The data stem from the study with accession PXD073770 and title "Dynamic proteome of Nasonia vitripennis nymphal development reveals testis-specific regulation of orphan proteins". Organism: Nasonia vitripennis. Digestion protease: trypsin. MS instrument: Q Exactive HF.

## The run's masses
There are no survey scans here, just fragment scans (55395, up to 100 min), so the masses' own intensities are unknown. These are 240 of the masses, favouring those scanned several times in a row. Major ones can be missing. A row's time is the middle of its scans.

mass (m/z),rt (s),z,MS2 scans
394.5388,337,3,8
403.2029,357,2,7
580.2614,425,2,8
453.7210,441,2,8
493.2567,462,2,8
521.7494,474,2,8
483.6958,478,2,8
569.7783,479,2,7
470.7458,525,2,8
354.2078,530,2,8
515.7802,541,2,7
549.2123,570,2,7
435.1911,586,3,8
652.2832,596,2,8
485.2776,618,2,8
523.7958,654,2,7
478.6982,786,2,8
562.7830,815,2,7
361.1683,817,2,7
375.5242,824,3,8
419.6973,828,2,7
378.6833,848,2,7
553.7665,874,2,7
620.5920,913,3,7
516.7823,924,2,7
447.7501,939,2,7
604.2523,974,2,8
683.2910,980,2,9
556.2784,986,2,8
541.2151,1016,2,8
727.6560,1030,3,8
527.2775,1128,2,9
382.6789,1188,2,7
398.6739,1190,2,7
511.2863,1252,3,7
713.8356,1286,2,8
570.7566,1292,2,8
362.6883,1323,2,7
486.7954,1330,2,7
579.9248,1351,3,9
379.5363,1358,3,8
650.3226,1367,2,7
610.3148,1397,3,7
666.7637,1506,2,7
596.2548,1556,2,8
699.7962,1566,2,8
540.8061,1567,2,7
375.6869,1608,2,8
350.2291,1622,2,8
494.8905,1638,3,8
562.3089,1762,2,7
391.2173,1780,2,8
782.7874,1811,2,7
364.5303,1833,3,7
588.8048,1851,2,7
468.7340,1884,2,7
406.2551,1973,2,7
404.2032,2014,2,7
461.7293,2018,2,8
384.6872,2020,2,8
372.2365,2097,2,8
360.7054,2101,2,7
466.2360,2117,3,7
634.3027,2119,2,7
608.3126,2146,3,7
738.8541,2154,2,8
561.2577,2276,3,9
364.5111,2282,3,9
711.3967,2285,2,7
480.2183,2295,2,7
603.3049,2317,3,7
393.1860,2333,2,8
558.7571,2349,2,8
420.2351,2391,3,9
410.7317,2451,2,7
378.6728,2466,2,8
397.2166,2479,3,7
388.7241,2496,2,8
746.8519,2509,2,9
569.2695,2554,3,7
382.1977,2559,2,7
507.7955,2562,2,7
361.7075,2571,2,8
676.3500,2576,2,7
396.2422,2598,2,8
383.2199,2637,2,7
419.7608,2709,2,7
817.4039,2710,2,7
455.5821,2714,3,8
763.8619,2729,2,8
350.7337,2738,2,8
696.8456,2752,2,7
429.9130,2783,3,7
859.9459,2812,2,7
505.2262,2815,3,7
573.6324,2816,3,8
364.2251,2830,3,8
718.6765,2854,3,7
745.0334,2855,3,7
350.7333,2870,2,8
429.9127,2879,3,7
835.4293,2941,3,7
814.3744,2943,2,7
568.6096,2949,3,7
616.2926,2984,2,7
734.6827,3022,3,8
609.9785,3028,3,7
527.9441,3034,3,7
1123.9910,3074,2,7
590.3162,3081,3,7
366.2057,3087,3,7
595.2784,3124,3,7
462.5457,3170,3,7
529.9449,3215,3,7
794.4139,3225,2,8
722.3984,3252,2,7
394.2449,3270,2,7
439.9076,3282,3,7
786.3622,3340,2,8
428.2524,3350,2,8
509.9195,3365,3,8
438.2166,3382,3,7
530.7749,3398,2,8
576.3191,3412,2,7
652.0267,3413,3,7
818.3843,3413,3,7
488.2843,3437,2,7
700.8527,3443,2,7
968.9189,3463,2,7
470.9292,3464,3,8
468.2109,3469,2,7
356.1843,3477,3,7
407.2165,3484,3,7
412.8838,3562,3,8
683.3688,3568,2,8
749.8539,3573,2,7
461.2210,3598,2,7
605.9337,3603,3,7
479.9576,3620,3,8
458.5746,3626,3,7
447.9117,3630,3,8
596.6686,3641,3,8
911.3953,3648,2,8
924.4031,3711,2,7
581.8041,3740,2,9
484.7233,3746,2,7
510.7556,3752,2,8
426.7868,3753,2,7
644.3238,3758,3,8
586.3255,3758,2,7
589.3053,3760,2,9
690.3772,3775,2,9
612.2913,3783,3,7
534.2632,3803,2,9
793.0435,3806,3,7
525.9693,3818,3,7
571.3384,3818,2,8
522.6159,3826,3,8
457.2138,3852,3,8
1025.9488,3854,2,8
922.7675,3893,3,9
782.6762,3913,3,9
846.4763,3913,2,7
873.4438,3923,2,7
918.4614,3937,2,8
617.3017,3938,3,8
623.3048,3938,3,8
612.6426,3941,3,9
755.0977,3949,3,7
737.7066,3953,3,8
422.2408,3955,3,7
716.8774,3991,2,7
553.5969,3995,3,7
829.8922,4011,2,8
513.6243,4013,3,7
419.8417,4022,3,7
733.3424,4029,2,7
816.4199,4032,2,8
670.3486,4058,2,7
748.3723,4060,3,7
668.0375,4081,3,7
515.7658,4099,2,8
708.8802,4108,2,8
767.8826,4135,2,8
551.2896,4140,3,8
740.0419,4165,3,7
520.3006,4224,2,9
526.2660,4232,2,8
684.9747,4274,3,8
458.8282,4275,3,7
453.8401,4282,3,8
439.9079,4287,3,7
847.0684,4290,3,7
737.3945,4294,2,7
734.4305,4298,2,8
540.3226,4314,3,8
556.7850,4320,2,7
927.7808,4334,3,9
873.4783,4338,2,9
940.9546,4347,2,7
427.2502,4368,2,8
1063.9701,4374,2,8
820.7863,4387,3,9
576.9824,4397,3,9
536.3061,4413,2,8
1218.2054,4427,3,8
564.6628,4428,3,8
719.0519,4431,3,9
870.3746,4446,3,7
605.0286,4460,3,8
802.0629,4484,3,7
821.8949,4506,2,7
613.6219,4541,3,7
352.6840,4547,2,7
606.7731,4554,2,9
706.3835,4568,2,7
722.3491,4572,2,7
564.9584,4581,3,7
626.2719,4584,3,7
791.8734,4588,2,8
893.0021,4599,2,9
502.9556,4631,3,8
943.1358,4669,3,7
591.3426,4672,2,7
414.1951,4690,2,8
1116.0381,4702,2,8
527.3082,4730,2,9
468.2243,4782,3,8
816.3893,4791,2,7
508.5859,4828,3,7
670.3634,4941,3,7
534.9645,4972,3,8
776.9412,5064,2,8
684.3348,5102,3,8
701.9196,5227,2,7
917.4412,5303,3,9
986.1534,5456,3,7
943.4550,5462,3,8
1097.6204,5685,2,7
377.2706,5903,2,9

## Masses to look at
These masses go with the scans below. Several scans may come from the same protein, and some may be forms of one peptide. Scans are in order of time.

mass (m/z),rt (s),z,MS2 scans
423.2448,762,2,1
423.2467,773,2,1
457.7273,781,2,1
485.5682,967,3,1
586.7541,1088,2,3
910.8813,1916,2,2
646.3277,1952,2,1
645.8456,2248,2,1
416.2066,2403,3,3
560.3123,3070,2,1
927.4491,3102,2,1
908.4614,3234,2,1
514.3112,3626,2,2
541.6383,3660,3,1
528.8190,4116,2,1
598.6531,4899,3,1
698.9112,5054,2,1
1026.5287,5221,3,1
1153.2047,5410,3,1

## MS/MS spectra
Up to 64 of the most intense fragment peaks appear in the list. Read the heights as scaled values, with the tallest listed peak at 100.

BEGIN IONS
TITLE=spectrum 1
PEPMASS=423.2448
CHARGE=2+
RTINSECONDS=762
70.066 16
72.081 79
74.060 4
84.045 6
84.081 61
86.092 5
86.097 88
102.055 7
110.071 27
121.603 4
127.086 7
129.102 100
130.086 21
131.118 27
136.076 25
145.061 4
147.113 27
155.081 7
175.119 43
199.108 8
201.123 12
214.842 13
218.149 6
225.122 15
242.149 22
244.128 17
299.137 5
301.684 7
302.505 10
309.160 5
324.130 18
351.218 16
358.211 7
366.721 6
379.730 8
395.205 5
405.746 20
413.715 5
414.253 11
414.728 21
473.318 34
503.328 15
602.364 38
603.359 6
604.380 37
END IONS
Possible peptides:
1) DKELRGK	0.40
2) SGVEGLKR	0.30
3) anything else	0.30
Another sequence also explains some of the peaks.
Ions assigned (first sequence): {"imm E-H2O": 84.045, "imm K-NH3": 84.081, "imm L/I": 86.097, "imm E": 102.055, "y1-H2O": 129.102, "y1-NH3": 130.086, "y1": 147.113, "b2": 244.128, "y5++": 301.684, "precursor-NH3++": 414.728, "y4": 473.318, "y5": 602.364}

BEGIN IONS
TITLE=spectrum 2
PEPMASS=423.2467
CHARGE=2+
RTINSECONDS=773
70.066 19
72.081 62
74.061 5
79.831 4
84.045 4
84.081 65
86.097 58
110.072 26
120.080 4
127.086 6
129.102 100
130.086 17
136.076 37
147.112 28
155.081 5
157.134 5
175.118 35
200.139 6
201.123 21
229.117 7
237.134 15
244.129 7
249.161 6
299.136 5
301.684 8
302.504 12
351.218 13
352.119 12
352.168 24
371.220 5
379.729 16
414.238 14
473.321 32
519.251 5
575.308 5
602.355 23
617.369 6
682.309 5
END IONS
Possible peptides:
1) SGVEGLKR	0.80
2) anything else	0.20
Ions assigned: {"imm V": 72.081, "imm E-H2O": 84.045, "imm K-NH3": 84.081, "imm L/I": 86.097, "y1": 175.118, "b3": 244.129, "y5++": 301.684, "y6++": 351.218, "y7-NH3++": 371.220, "y7++": 379.729, "precursor-H2O++": 414.238, "y4": 473.321, "y5": 602.355}

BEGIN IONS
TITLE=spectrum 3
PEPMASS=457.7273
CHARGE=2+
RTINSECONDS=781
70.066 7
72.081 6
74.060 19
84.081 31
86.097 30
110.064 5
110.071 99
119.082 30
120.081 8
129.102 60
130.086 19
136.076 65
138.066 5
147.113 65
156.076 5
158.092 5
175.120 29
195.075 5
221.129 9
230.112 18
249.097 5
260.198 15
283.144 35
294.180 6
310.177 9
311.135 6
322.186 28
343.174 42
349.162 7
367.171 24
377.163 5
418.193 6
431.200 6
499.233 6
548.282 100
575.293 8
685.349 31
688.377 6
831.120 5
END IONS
Possible peptides:
1) TQHPEFR	0.98
From: ATP-dependent 6-phosphofructokinase (100115310, A0A7M7HAR5)
Ions assigned: {"imm P": 70.066, "a1": 74.060, "imm H": 110.071, "imm F": 120.081, "y1-NH3": 158.092, "y1": 175.120, "b2": 230.112, "y2": 322.186, "y5++": 343.174, "b3-H2O": 349.162, "b3": 367.171, "y4": 548.282}

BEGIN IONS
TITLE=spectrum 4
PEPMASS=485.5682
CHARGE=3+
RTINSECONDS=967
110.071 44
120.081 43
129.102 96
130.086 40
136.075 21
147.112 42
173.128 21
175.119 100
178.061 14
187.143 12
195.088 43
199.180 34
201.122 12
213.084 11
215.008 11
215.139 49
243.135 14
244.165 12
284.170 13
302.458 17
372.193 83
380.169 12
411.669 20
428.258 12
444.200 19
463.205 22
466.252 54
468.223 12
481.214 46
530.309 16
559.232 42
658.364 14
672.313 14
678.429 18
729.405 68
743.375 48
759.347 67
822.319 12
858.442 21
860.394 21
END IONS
Possible peptides:
1) GHNATITSIDC[Carbamidomethyl]HK as its M+1 isotope	0.99
From: Angio-associated migratory cell protein (A0A7M7HEF3)
Ions assigned: {"imm H": 110.071, "y1-H2O": 129.102, "y1-NH3": 130.086, "y1": 147.112, "b2": 195.088, "y2": 284.170, "b4": 380.169, "y3": 444.200, "b5-H2O": 463.205, "b5": 481.214, "y4": 559.232, "y5": 672.313, "y6": 759.347, "y7": 860.394}

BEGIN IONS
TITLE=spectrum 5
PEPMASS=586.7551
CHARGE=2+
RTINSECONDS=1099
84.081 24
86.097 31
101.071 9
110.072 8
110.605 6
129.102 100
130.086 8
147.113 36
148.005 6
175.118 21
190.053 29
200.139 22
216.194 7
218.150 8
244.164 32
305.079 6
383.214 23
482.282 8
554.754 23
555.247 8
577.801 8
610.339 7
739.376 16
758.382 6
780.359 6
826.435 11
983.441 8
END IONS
Possible peptides:
1) [Acetyl]-M[Oxidation]DEEQVAHR	0.99
From: ATP-dependent 6-phosphofructokinase (100115310, A0A7M7HAR5)
Ions assigned: {"imm Q": 101.071, "imm H": 110.072, "y1": 175.118, "b1": 190.053, "b2": 305.079, "y3": 383.214, "y4": 482.282, "precursor-CH4SO++": 554.754, "y5": 610.339, "y6": 739.376}

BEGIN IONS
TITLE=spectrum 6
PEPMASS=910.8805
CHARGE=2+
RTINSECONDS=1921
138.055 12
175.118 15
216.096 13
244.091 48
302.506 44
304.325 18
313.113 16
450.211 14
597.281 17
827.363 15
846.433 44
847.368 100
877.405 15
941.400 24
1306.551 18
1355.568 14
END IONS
Possible peptides:
1) NESANSNYNTEFM[Oxidation]QR	0.90
From: ATP-dependent 6-phosphofructokinase (100115310, A0A7M7HAR5)
Ions assigned: {"y1": 175.118, "a2": 216.096, "b2": 244.091, "b3-H2O": 313.113, "y3": 450.211, "y4": 597.281, "y6": 827.363, "y7-CH4SO": 877.405, "y7": 941.400}

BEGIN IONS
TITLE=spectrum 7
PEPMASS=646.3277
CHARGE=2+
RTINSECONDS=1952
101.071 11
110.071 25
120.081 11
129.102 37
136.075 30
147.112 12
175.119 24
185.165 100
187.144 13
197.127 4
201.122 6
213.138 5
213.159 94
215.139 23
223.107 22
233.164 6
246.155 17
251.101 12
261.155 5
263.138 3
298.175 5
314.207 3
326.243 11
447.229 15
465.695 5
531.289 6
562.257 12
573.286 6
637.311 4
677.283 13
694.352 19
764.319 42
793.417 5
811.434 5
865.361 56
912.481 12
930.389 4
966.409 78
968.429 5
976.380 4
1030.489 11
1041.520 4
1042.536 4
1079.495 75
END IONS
Possible peptides:
1) LVLTTSDDNSAR	0.99
From: Angio-associated migratory cell protein (A0A7M7HEF3)
Ions assigned: {"y1": 175.119, "a2": 185.165, "int LT-CO": 187.144, "int LT-H2O": 197.127, "b2": 213.159, "int LT": 215.139, "y2": 246.155, "int VLT": 314.207, "b3": 326.243, "y4": 447.229, "y5": 562.257, "y6": 677.283, "y7": 764.319, "y8": 865.361, "y9": 966.409, "y10": 1079.495}

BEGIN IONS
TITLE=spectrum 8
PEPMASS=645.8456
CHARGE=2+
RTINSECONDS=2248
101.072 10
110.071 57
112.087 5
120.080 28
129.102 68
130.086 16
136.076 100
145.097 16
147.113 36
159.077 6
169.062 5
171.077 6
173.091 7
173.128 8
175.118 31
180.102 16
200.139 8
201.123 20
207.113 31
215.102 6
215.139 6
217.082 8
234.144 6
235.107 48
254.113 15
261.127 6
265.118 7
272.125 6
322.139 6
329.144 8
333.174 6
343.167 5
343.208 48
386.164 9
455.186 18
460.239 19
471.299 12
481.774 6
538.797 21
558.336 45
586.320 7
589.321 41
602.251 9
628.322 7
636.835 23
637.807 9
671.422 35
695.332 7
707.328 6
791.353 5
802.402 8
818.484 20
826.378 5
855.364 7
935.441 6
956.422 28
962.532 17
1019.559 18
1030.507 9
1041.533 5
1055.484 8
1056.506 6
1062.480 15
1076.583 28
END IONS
Possible peptides:
1) [Acetyl]-ATGGGSFISKPAR	0.99
From: SHC-transforming protein 1 (A0A7M7G366)
Ions assigned: {"imm R-NH3": 112.087, "imm F": 120.080, "y1": 175.118, "b2": 215.102, "b3-H2O": 254.113, "b3": 272.125, "b4": 329.144, "y3": 343.208, "b5": 386.164, "b6-H2O": 455.186, "y4": 471.299, "y9++": 481.774, "y11++": 538.797, "y5": 558.336, "y12++": 589.321, "b7-H2O": 602.251, "precursor-H2O++": 636.835, "y6": 671.422, "y7": 818.484, "y9": 962.532, "y10": 1019.559, "y11": 1076.583}
Likely co-fragmented peptide: YAVTC[Carbamidomethyl]SQFDAK [z=2] - y1 147.113, b2 235.107, y3 333.174, y6 695.332, y7 855.364, y9 1055.484

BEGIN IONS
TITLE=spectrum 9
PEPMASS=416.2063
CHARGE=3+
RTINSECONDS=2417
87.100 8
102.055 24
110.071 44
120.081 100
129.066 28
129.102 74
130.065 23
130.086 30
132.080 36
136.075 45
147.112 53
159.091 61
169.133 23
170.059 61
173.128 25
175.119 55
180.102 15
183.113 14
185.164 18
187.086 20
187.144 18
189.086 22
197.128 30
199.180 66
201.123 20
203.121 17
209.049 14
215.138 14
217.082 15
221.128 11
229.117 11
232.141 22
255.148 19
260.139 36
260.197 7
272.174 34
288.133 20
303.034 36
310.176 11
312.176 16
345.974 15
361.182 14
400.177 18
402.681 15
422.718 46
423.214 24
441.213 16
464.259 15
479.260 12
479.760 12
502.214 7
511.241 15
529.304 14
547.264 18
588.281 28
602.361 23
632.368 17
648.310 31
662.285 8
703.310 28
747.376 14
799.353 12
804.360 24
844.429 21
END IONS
Possible peptides:
1) LIDTTDFEHR	0.99
From: ATP-dependent 6-phosphofructokinase (100115310, A0A7M7HAR5)
Ions assigned: {"imm E": 102.055, "imm H": 110.071, "imm F": 120.081, "y1": 175.119, "a2": 199.180, "y2": 312.176, "y6++": 402.681, "y3-H2O": 423.214, "y3": 441.213, "y8-NH3++": 502.214, "y4": 588.281, "y5": 703.310, "y6": 804.360}

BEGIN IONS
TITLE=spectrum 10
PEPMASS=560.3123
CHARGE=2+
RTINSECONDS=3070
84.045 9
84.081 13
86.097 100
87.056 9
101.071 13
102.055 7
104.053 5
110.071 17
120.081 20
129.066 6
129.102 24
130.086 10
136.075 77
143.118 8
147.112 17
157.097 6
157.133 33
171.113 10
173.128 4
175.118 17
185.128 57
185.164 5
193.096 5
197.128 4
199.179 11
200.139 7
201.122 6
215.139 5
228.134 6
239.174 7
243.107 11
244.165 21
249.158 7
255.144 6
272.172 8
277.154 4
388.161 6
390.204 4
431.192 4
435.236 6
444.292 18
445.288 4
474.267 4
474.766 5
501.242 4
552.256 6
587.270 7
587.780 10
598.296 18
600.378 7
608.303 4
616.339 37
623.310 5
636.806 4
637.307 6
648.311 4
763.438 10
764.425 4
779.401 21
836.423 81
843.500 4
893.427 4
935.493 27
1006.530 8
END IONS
Possible peptides:
1) LAVGYGDGVIR	0.99
From: Angio-associated migratory cell protein (A0A7M7HEF3)
Ions assigned: {"imm L/I": 86.097, "int VG-CO": 129.102, "imm Y": 136.075, "int AV-CO": 143.118, "int VG": 157.097, "a2": 157.133, "int AV": 171.113, "y1": 175.118, "b2": 185.128, "int AVG": 228.134, "y7++": 390.204, "y4": 444.292, "y6": 616.339, "y7": 779.401, "y8": 836.423, "y9": 935.493, "y10": 1006.530}

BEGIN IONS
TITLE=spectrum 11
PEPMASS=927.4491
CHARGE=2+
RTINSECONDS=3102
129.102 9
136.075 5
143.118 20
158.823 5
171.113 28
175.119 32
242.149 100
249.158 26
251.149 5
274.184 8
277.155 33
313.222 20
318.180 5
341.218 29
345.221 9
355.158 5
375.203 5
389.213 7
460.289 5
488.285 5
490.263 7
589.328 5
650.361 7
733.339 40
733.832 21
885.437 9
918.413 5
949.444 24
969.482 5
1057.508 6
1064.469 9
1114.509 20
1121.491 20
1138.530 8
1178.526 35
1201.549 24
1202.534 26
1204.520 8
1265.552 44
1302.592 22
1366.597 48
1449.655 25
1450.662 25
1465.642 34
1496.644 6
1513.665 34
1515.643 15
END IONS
Possible peptides:
1) GLAVFTSGGDSQGM[Oxidation]NAAVR	0.99
From: ATP-dependent 6-phosphofructokinase (100115310, A0A7M7HAR5)
Ions assigned: {"a2": 143.118, "b2": 171.113, "y1": 175.119, "b3": 242.149, "y2": 274.184, "a4": 313.222, "int AVF": 318.180, "b4": 341.218, "y3": 345.221, "a5": 460.289, "b5": 488.285, "b6": 589.328, "y9": 949.444, "y10": 1064.469, "y11": 1121.491, "y12": 1178.526, "y13-CH4SO": 1201.549, "y13": 1265.552, "y14-CH4SO": 1302.592, "y14": 1366.597, "y15-NH3": 1496.644, "y15": 1513.665}

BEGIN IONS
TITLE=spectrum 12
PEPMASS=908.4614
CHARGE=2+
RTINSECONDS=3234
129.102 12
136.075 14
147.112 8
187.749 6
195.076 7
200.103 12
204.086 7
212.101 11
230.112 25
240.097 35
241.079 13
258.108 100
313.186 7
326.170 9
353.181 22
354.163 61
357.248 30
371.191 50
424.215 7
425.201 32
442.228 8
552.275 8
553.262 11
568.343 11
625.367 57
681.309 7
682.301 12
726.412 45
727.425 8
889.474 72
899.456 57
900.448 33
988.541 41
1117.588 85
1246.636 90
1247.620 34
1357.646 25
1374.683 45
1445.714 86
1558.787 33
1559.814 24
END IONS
Possible peptides:
1) QEIAQEEVYTGPNPIK	0.99
From: Endoplasmic reticulum lectin 1 (A0A7M7Q439)
Ions assigned: {"y1-H2O": 129.102, "imm Y": 136.075, "y1": 147.112, "int AQ": 200.103, "int PN": 212.101, "a2": 230.112, "b2-H2O": 240.097, "b2-NH3": 241.079, "b2": 258.108, "int IAQ": 313.186, "b3-H2O": 353.181, "b3-NH3": 354.163, "y3": 357.248, "b3": 371.191, "b4-H2O": 424.215, "b4-NH3": 425.201, "b4": 442.228, "b5-H2O": 552.275, "b5-NH3": 553.262, "y5": 568.343, "y6": 625.367, "b6-NH3": 682.301, "y7": 726.412, "y8": 889.474, "precursor-H2O++": 899.456, "y9": 988.541, "y10": 1117.588, "y11": 1246.636, "y12-NH3": 1357.646, "y12": 1374.683, "y13": 1445.714}

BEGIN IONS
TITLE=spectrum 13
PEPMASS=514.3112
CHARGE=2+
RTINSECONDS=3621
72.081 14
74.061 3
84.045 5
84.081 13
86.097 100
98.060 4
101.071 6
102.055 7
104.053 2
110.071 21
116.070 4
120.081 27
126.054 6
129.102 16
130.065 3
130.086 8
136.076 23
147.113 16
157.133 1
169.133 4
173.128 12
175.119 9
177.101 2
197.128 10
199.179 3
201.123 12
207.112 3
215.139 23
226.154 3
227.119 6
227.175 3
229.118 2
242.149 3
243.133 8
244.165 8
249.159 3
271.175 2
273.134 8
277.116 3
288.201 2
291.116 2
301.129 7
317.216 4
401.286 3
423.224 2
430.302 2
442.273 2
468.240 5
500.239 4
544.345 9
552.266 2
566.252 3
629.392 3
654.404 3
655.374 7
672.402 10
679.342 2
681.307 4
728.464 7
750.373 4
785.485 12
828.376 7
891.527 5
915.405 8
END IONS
Possible peptides:
1) EILQNLGIK	0.99
From: Uncharacterized protein (100124201, A0A7M7G9H3)
Ions assigned: {"imm E-H2O": 84.045, "imm K-NH3": 84.081, "imm L/I": 86.097, "imm Q": 101.071, "a1": 102.055, "y1-H2O": 129.102, "y1-NH3": 130.086, "y1": 147.113, "a2": 215.139, "b2": 243.133, "y3": 317.216, "y4": 430.302, "y5": 544.345, "y6-NH3": 655.374, "y6": 672.402, "y7": 785.485}
Likely co-fragmented peptide: LSFEEFEK [z=2] - b2 201.123, y3 423.224, y4 552.266, y5 681.307, y6 828.376, y7 915.405

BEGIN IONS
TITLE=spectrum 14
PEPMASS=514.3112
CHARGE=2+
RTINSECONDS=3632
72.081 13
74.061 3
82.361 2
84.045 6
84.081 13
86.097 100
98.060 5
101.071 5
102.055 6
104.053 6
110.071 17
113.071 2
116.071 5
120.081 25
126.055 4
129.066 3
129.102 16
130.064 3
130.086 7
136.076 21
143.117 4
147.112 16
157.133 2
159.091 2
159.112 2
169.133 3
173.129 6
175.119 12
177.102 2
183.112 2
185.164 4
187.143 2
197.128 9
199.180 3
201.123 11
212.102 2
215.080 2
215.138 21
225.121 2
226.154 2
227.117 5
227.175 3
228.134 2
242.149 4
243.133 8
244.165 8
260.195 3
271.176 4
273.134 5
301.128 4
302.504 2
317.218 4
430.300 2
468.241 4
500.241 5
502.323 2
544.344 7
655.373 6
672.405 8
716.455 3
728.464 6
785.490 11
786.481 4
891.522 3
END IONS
Same precursor as scan 13 and at about the same time. Shared peaks include scan 13's b2, y1, y3, y4, y5, y6 and y7.
Possible peptides:
1) EILQNLGIK	0.99
From: Uncharacterized protein (100124201, A0A7M7G9H3)
Ions assigned: {"imm E-H2O": 84.045, "imm K-NH3": 84.081, "imm L/I": 86.097, "imm Q": 101.071, "a1": 102.055, "y1-H2O": 129.102, "y1-NH3": 130.086, "y1": 147.112, "int IL-CO": 199.180, "a2": 215.138, "b2-H2O": 225.121, "int IL": 227.175, "int NL": 228.134, "int LQ": 242.149, "b2": 243.133, "y2": 260.195, "y3": 317.218, "y4": 430.300, "y5": 544.344, "y6-NH3": 655.373, "y6": 672.405, "y7": 785.490}

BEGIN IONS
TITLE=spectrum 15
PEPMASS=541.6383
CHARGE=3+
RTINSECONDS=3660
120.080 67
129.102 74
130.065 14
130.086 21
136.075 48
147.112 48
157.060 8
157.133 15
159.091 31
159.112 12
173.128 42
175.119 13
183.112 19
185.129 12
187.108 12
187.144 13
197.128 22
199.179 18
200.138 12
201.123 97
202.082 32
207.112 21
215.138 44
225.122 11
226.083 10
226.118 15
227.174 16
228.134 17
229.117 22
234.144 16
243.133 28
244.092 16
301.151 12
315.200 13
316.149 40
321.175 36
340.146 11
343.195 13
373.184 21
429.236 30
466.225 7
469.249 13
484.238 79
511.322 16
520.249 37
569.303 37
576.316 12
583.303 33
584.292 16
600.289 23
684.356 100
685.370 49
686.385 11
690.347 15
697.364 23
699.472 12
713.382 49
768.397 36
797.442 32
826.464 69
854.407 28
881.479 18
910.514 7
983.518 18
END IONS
Possible peptides:
1) AGVDKELLITVYSSK	0.99
From: PDZ GRASP-type domain-containing protein (100123491, A0A7M7H7N1)
Ions assigned: {"y1-H2O": 129.102, "y1-NH3": 130.086, "imm Y": 136.075, "y1": 147.112, "a3": 200.138, "b3": 228.134, "y2": 234.144, "y3": 321.175, "int VDK": 343.195, "y4-H2O": 466.225, "y4": 484.238, "y5": 583.303, "b6": 600.289, "y6": 684.356, "b13-H2O++": 686.385, "b7": 713.382, "y7": 797.442, "b8": 826.464, "y8": 910.514}

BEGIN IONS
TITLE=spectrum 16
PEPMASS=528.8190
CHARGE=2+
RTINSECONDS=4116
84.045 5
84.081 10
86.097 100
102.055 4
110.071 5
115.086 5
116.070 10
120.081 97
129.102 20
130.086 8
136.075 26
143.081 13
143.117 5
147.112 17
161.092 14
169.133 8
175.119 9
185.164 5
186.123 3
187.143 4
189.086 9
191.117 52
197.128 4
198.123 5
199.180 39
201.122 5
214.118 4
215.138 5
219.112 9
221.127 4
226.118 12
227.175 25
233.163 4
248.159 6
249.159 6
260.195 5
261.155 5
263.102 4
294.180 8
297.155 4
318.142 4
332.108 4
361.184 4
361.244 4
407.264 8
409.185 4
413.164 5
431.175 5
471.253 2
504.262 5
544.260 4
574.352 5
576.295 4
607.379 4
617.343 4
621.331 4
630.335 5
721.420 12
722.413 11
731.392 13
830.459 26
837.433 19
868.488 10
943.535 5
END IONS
Possible peptides:
1) ILVNLDELK	0.99
From: Endoplasmic reticulum lectin 1 (A0A7M7Q439)
Ions assigned: {"imm E-H2O": 84.045, "imm K-NH3": 84.081, "imm L/I": 86.097, "imm E": 102.055, "y1-H2O": 129.102, "y1-NH3": 130.086, "y1": 147.112, "a2": 199.180, "b2": 227.175, "y2": 260.195, "y4": 504.262, "y5": 617.343, "y6": 731.392, "y7": 830.459, "y8": 943.535}
Likely co-fragmented peptide: STFFNVLTK [z=2] - b2 189.086, y2 248.159, y3 361.244, y5 574.352, y6 721.420, y7 868.488

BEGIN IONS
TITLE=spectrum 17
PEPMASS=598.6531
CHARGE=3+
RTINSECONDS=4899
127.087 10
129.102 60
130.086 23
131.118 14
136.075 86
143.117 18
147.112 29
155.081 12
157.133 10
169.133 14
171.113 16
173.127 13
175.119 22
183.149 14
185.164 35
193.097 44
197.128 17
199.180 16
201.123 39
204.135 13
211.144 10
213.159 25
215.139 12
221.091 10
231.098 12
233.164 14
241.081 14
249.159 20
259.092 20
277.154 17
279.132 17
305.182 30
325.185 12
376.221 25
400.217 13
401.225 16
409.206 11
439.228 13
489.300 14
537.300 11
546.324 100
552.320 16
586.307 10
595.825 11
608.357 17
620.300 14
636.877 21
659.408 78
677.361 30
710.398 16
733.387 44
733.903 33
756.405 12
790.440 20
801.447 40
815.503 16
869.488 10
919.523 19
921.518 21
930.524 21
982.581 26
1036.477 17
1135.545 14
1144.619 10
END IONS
Possible peptides:
1) GDKVYGIMDGVLGLATGK	0.99
From: ATP-dependent 6-phosphofructokinase (100115310, A0A7M7HAR5)
Ions assigned: {"y1-H2O": 129.102, "y1-NH3": 130.086, "imm Y": 136.075, "y1": 147.112, "y2": 204.135, "y3": 305.182, "y4": 376.221, "b4": 400.217, "y5": 489.300, "y6": 546.324, "b6": 620.300, "y7": 659.408, "b7": 733.387, "y9": 815.503, "y10": 930.524, "b10": 1036.477, "b11": 1135.545}

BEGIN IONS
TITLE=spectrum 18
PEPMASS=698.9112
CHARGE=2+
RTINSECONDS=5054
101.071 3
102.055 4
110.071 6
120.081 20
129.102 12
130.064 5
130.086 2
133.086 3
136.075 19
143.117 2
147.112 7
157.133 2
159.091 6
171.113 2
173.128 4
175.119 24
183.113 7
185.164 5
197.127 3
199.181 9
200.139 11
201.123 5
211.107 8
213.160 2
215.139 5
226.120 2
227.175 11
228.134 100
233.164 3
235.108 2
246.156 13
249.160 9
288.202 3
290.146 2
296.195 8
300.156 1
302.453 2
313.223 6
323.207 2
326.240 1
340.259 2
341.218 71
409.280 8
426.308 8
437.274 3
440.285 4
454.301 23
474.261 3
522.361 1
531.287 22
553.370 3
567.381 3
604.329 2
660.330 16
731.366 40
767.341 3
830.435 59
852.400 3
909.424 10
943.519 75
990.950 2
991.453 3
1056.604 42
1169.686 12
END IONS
Possible peptides:
1) LNIIIVAEGALDR	0.99
From: ATP-dependent 6-phosphofructokinase (100115310, A0A7M7HAR5)
Ions assigned: {"imm E": 102.055, "int VA-CO": 143.117, "int VA": 171.113, "y1": 175.119, "int IV-CO": 185.164, "int II-CO": 199.181, "a2": 200.139, "b2-NH3": 211.107, "int IV": 213.160, "int II": 227.175, "b2": 228.134, "y2": 290.146, "int VAE": 300.156, "a3": 313.223, "b3-H2O": 323.207, "int III": 340.259, "b3": 341.218, "a4": 426.308, "b4-NH3": 437.274, "b4": 454.301, "y4": 474.261, "y5": 531.287, "b5": 567.381, "y6": 660.330, "y7": 731.366, "y8": 830.435, "y9": 943.519, "y10": 1056.604, "y11": 1169.686}

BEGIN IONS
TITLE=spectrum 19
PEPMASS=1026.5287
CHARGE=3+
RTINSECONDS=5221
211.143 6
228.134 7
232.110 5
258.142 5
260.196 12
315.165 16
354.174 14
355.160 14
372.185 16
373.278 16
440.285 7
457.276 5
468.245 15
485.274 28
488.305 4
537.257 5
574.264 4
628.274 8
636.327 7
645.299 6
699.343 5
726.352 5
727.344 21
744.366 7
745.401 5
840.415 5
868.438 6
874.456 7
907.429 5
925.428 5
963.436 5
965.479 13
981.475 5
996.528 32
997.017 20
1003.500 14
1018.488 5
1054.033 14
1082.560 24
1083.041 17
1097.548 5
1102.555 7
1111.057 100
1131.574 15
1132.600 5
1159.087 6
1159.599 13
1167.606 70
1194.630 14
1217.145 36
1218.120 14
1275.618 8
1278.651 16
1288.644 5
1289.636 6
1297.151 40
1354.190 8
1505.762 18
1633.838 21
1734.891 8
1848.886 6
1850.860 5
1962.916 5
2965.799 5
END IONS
Possible peptides:
1) GISNLC[Carbamidomethyl]VIGGDGSLTGANLFKEEWADLLK	0.99
From: ATP-dependent 6-phosphofructokinase (100115310, A0A7M7HAR5)
Ions assigned: {"int NL": 228.134, "b3": 258.142, "y2": 260.196, "int ISN": 315.165, "b4-H2O": 354.174, "b4-NH3": 355.160, "b4": 372.185, "y3": 373.278, "a5": 457.276, "b5-NH3": 468.245, "b5": 485.274, "y4": 488.305, "b6-NH3": 628.274, "b6": 645.299, "b7-H2O": 726.352, "b7-NH3": 727.344, "b7": 744.366, "b8-NH3": 840.415, "y7": 874.456, "y18++": 996.528, "y8": 1003.500, "y19++": 1054.033, "y20++": 1082.560, "b22++": 1102.555, "y21++": 1111.057, "y22-NH3++": 1159.087, "y22-NH3++ isotope": 1159.599, "y22++": 1167.606, "y23++": 1217.145, "y10": 1278.651, "y24-NH3++": 1288.644, "y24++": 1297.151, "y14": 1633.838, "y15": 1734.891}

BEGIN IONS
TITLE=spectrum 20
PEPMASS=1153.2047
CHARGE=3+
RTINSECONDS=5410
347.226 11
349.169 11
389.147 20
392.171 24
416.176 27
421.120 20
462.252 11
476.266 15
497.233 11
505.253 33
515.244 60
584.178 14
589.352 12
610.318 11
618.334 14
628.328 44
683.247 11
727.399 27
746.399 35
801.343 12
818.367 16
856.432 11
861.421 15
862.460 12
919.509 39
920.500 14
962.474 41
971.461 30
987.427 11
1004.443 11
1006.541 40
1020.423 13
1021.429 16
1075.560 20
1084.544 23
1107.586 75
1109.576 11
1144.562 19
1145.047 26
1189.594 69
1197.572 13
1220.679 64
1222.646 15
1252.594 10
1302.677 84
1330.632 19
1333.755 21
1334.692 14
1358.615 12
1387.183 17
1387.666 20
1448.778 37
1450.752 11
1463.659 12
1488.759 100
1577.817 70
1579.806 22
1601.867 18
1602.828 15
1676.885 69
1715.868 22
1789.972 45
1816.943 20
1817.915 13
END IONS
Possible peptides:
1) MC[Carbamidomethyl]EYVLGVESPLIC[Carbamidomethyl]DILEHADDTYGIISDK as its M+2 isotope	0.90
From: Endoplasmic reticulum lectin 1 (A0A7M7Q439)
Ions assigned: {"y3": 349.169, "b3": 421.120, "y4": 462.252, "b4": 584.178, "b5": 683.247, "y20++": 1144.562, "y11": 1197.572, "y22++": 1252.594, "y24++": 1330.632, "y25++": 1387.183, "y13": 1463.659}

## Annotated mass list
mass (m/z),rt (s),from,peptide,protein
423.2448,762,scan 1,DKELRGK (only a guess),-
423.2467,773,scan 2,SGVEGLKR (uncertain),-
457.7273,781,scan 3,TQHPEFR,ATP-dependent 6-phosphofructokinase (A0A7M7HAR5)
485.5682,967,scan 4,GHNATITSIDC[Carbamidomethyl]HK as its M+1 isotope,Angio-associated migratory cell protein (A0A7M7HEF3)
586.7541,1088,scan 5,[Acetyl]-M[Oxidation]DEEQVAHR,ATP-dependent 6-phosphofructokinase (A0A7M7HAR5)
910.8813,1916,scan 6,NESANSNYNTEFM[Oxidation]QR,ATP-dependent 6-phosphofructokinase (A0A7M7HAR5)
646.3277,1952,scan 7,LVLTTSDDNSAR,Angio-associated migratory cell protein (A0A7M7HEF3)
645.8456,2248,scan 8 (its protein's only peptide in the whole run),[Acetyl]-ATGGGSFISKPAR,SHC-transforming protein 1 (A0A7M7G366) (rests on one peptide)
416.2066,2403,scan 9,LIDTTDFEHR,ATP-dependent 6-phosphofructokinase (A0A7M7HAR5)
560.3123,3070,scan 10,LAVGYGDGVIR,Angio-associated migratory cell protein (A0A7M7HEF3)
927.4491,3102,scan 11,GLAVFTSGGDSQGM[Oxidation]NAAVR,ATP-dependent 6-phosphofructokinase (A0A7M7HAR5)
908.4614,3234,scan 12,QEIAQEEVYTGPNPIK,Endoplasmic reticulum lectin 1 (A0A7M7Q439)
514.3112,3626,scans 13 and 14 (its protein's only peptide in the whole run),EILQNLGIK,Uncharacterized protein (A0A7M7G9H3) (rests on one peptide)
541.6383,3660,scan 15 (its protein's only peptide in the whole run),AGVDKELLITVYSSK,PDZ GRASP-type domain-containing protein (A0A7M7H7N1) (rests on one peptide)
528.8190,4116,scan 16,ILVNLDELK,Endoplasmic reticulum lectin 1 (A0A7M7Q439)
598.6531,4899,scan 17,GDKVYGIMDGVLGLATGK,ATP-dependent 6-phosphofructokinase (A0A7M7HAR5)
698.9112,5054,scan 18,LNIIIVAEGALDR,ATP-dependent 6-phosphofructokinase (A0A7M7HAR5)
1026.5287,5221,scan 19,GISNLC[Carbamidomethyl]VIGGDGSLTGANLFKEEWADLLK,ATP-dependent 6-phosphofructokinase (A0A7M7HAR5)
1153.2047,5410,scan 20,MC[Carbamidomethyl]EYVLGVESPLIC[Carbamidomethyl]DILEHADDTYGIISDK as its M+2 isotope,Endoplasmic reticulum lectin 1 (A0A7M7Q439)

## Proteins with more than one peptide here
- Scans 3, 5, 6, 9, 11, 17, 18 and 19: 8 peptides of ATP-dependent 6-phosphofructokinase (100115310, A0A7M7HAR5). These scans cover residues 1-9, 20-38, 112-140, 260-272, 452-469, 536-542, 651-665 and 750-759 of its 804 residues.
- Scans 4, 7 and 10: 3 peptides of Angio-associated migratory cell protein (A0A7M7HEF3). These scans cover residues 212-222, 240-252 and 400-411 of its 418 residues.
- Scans 12, 16 and 20: 3 peptides of Endoplasmic reticulum lectin 1 (A0A7M7Q439). These scans cover residues 76-91 and 457-495 of its 512 residues.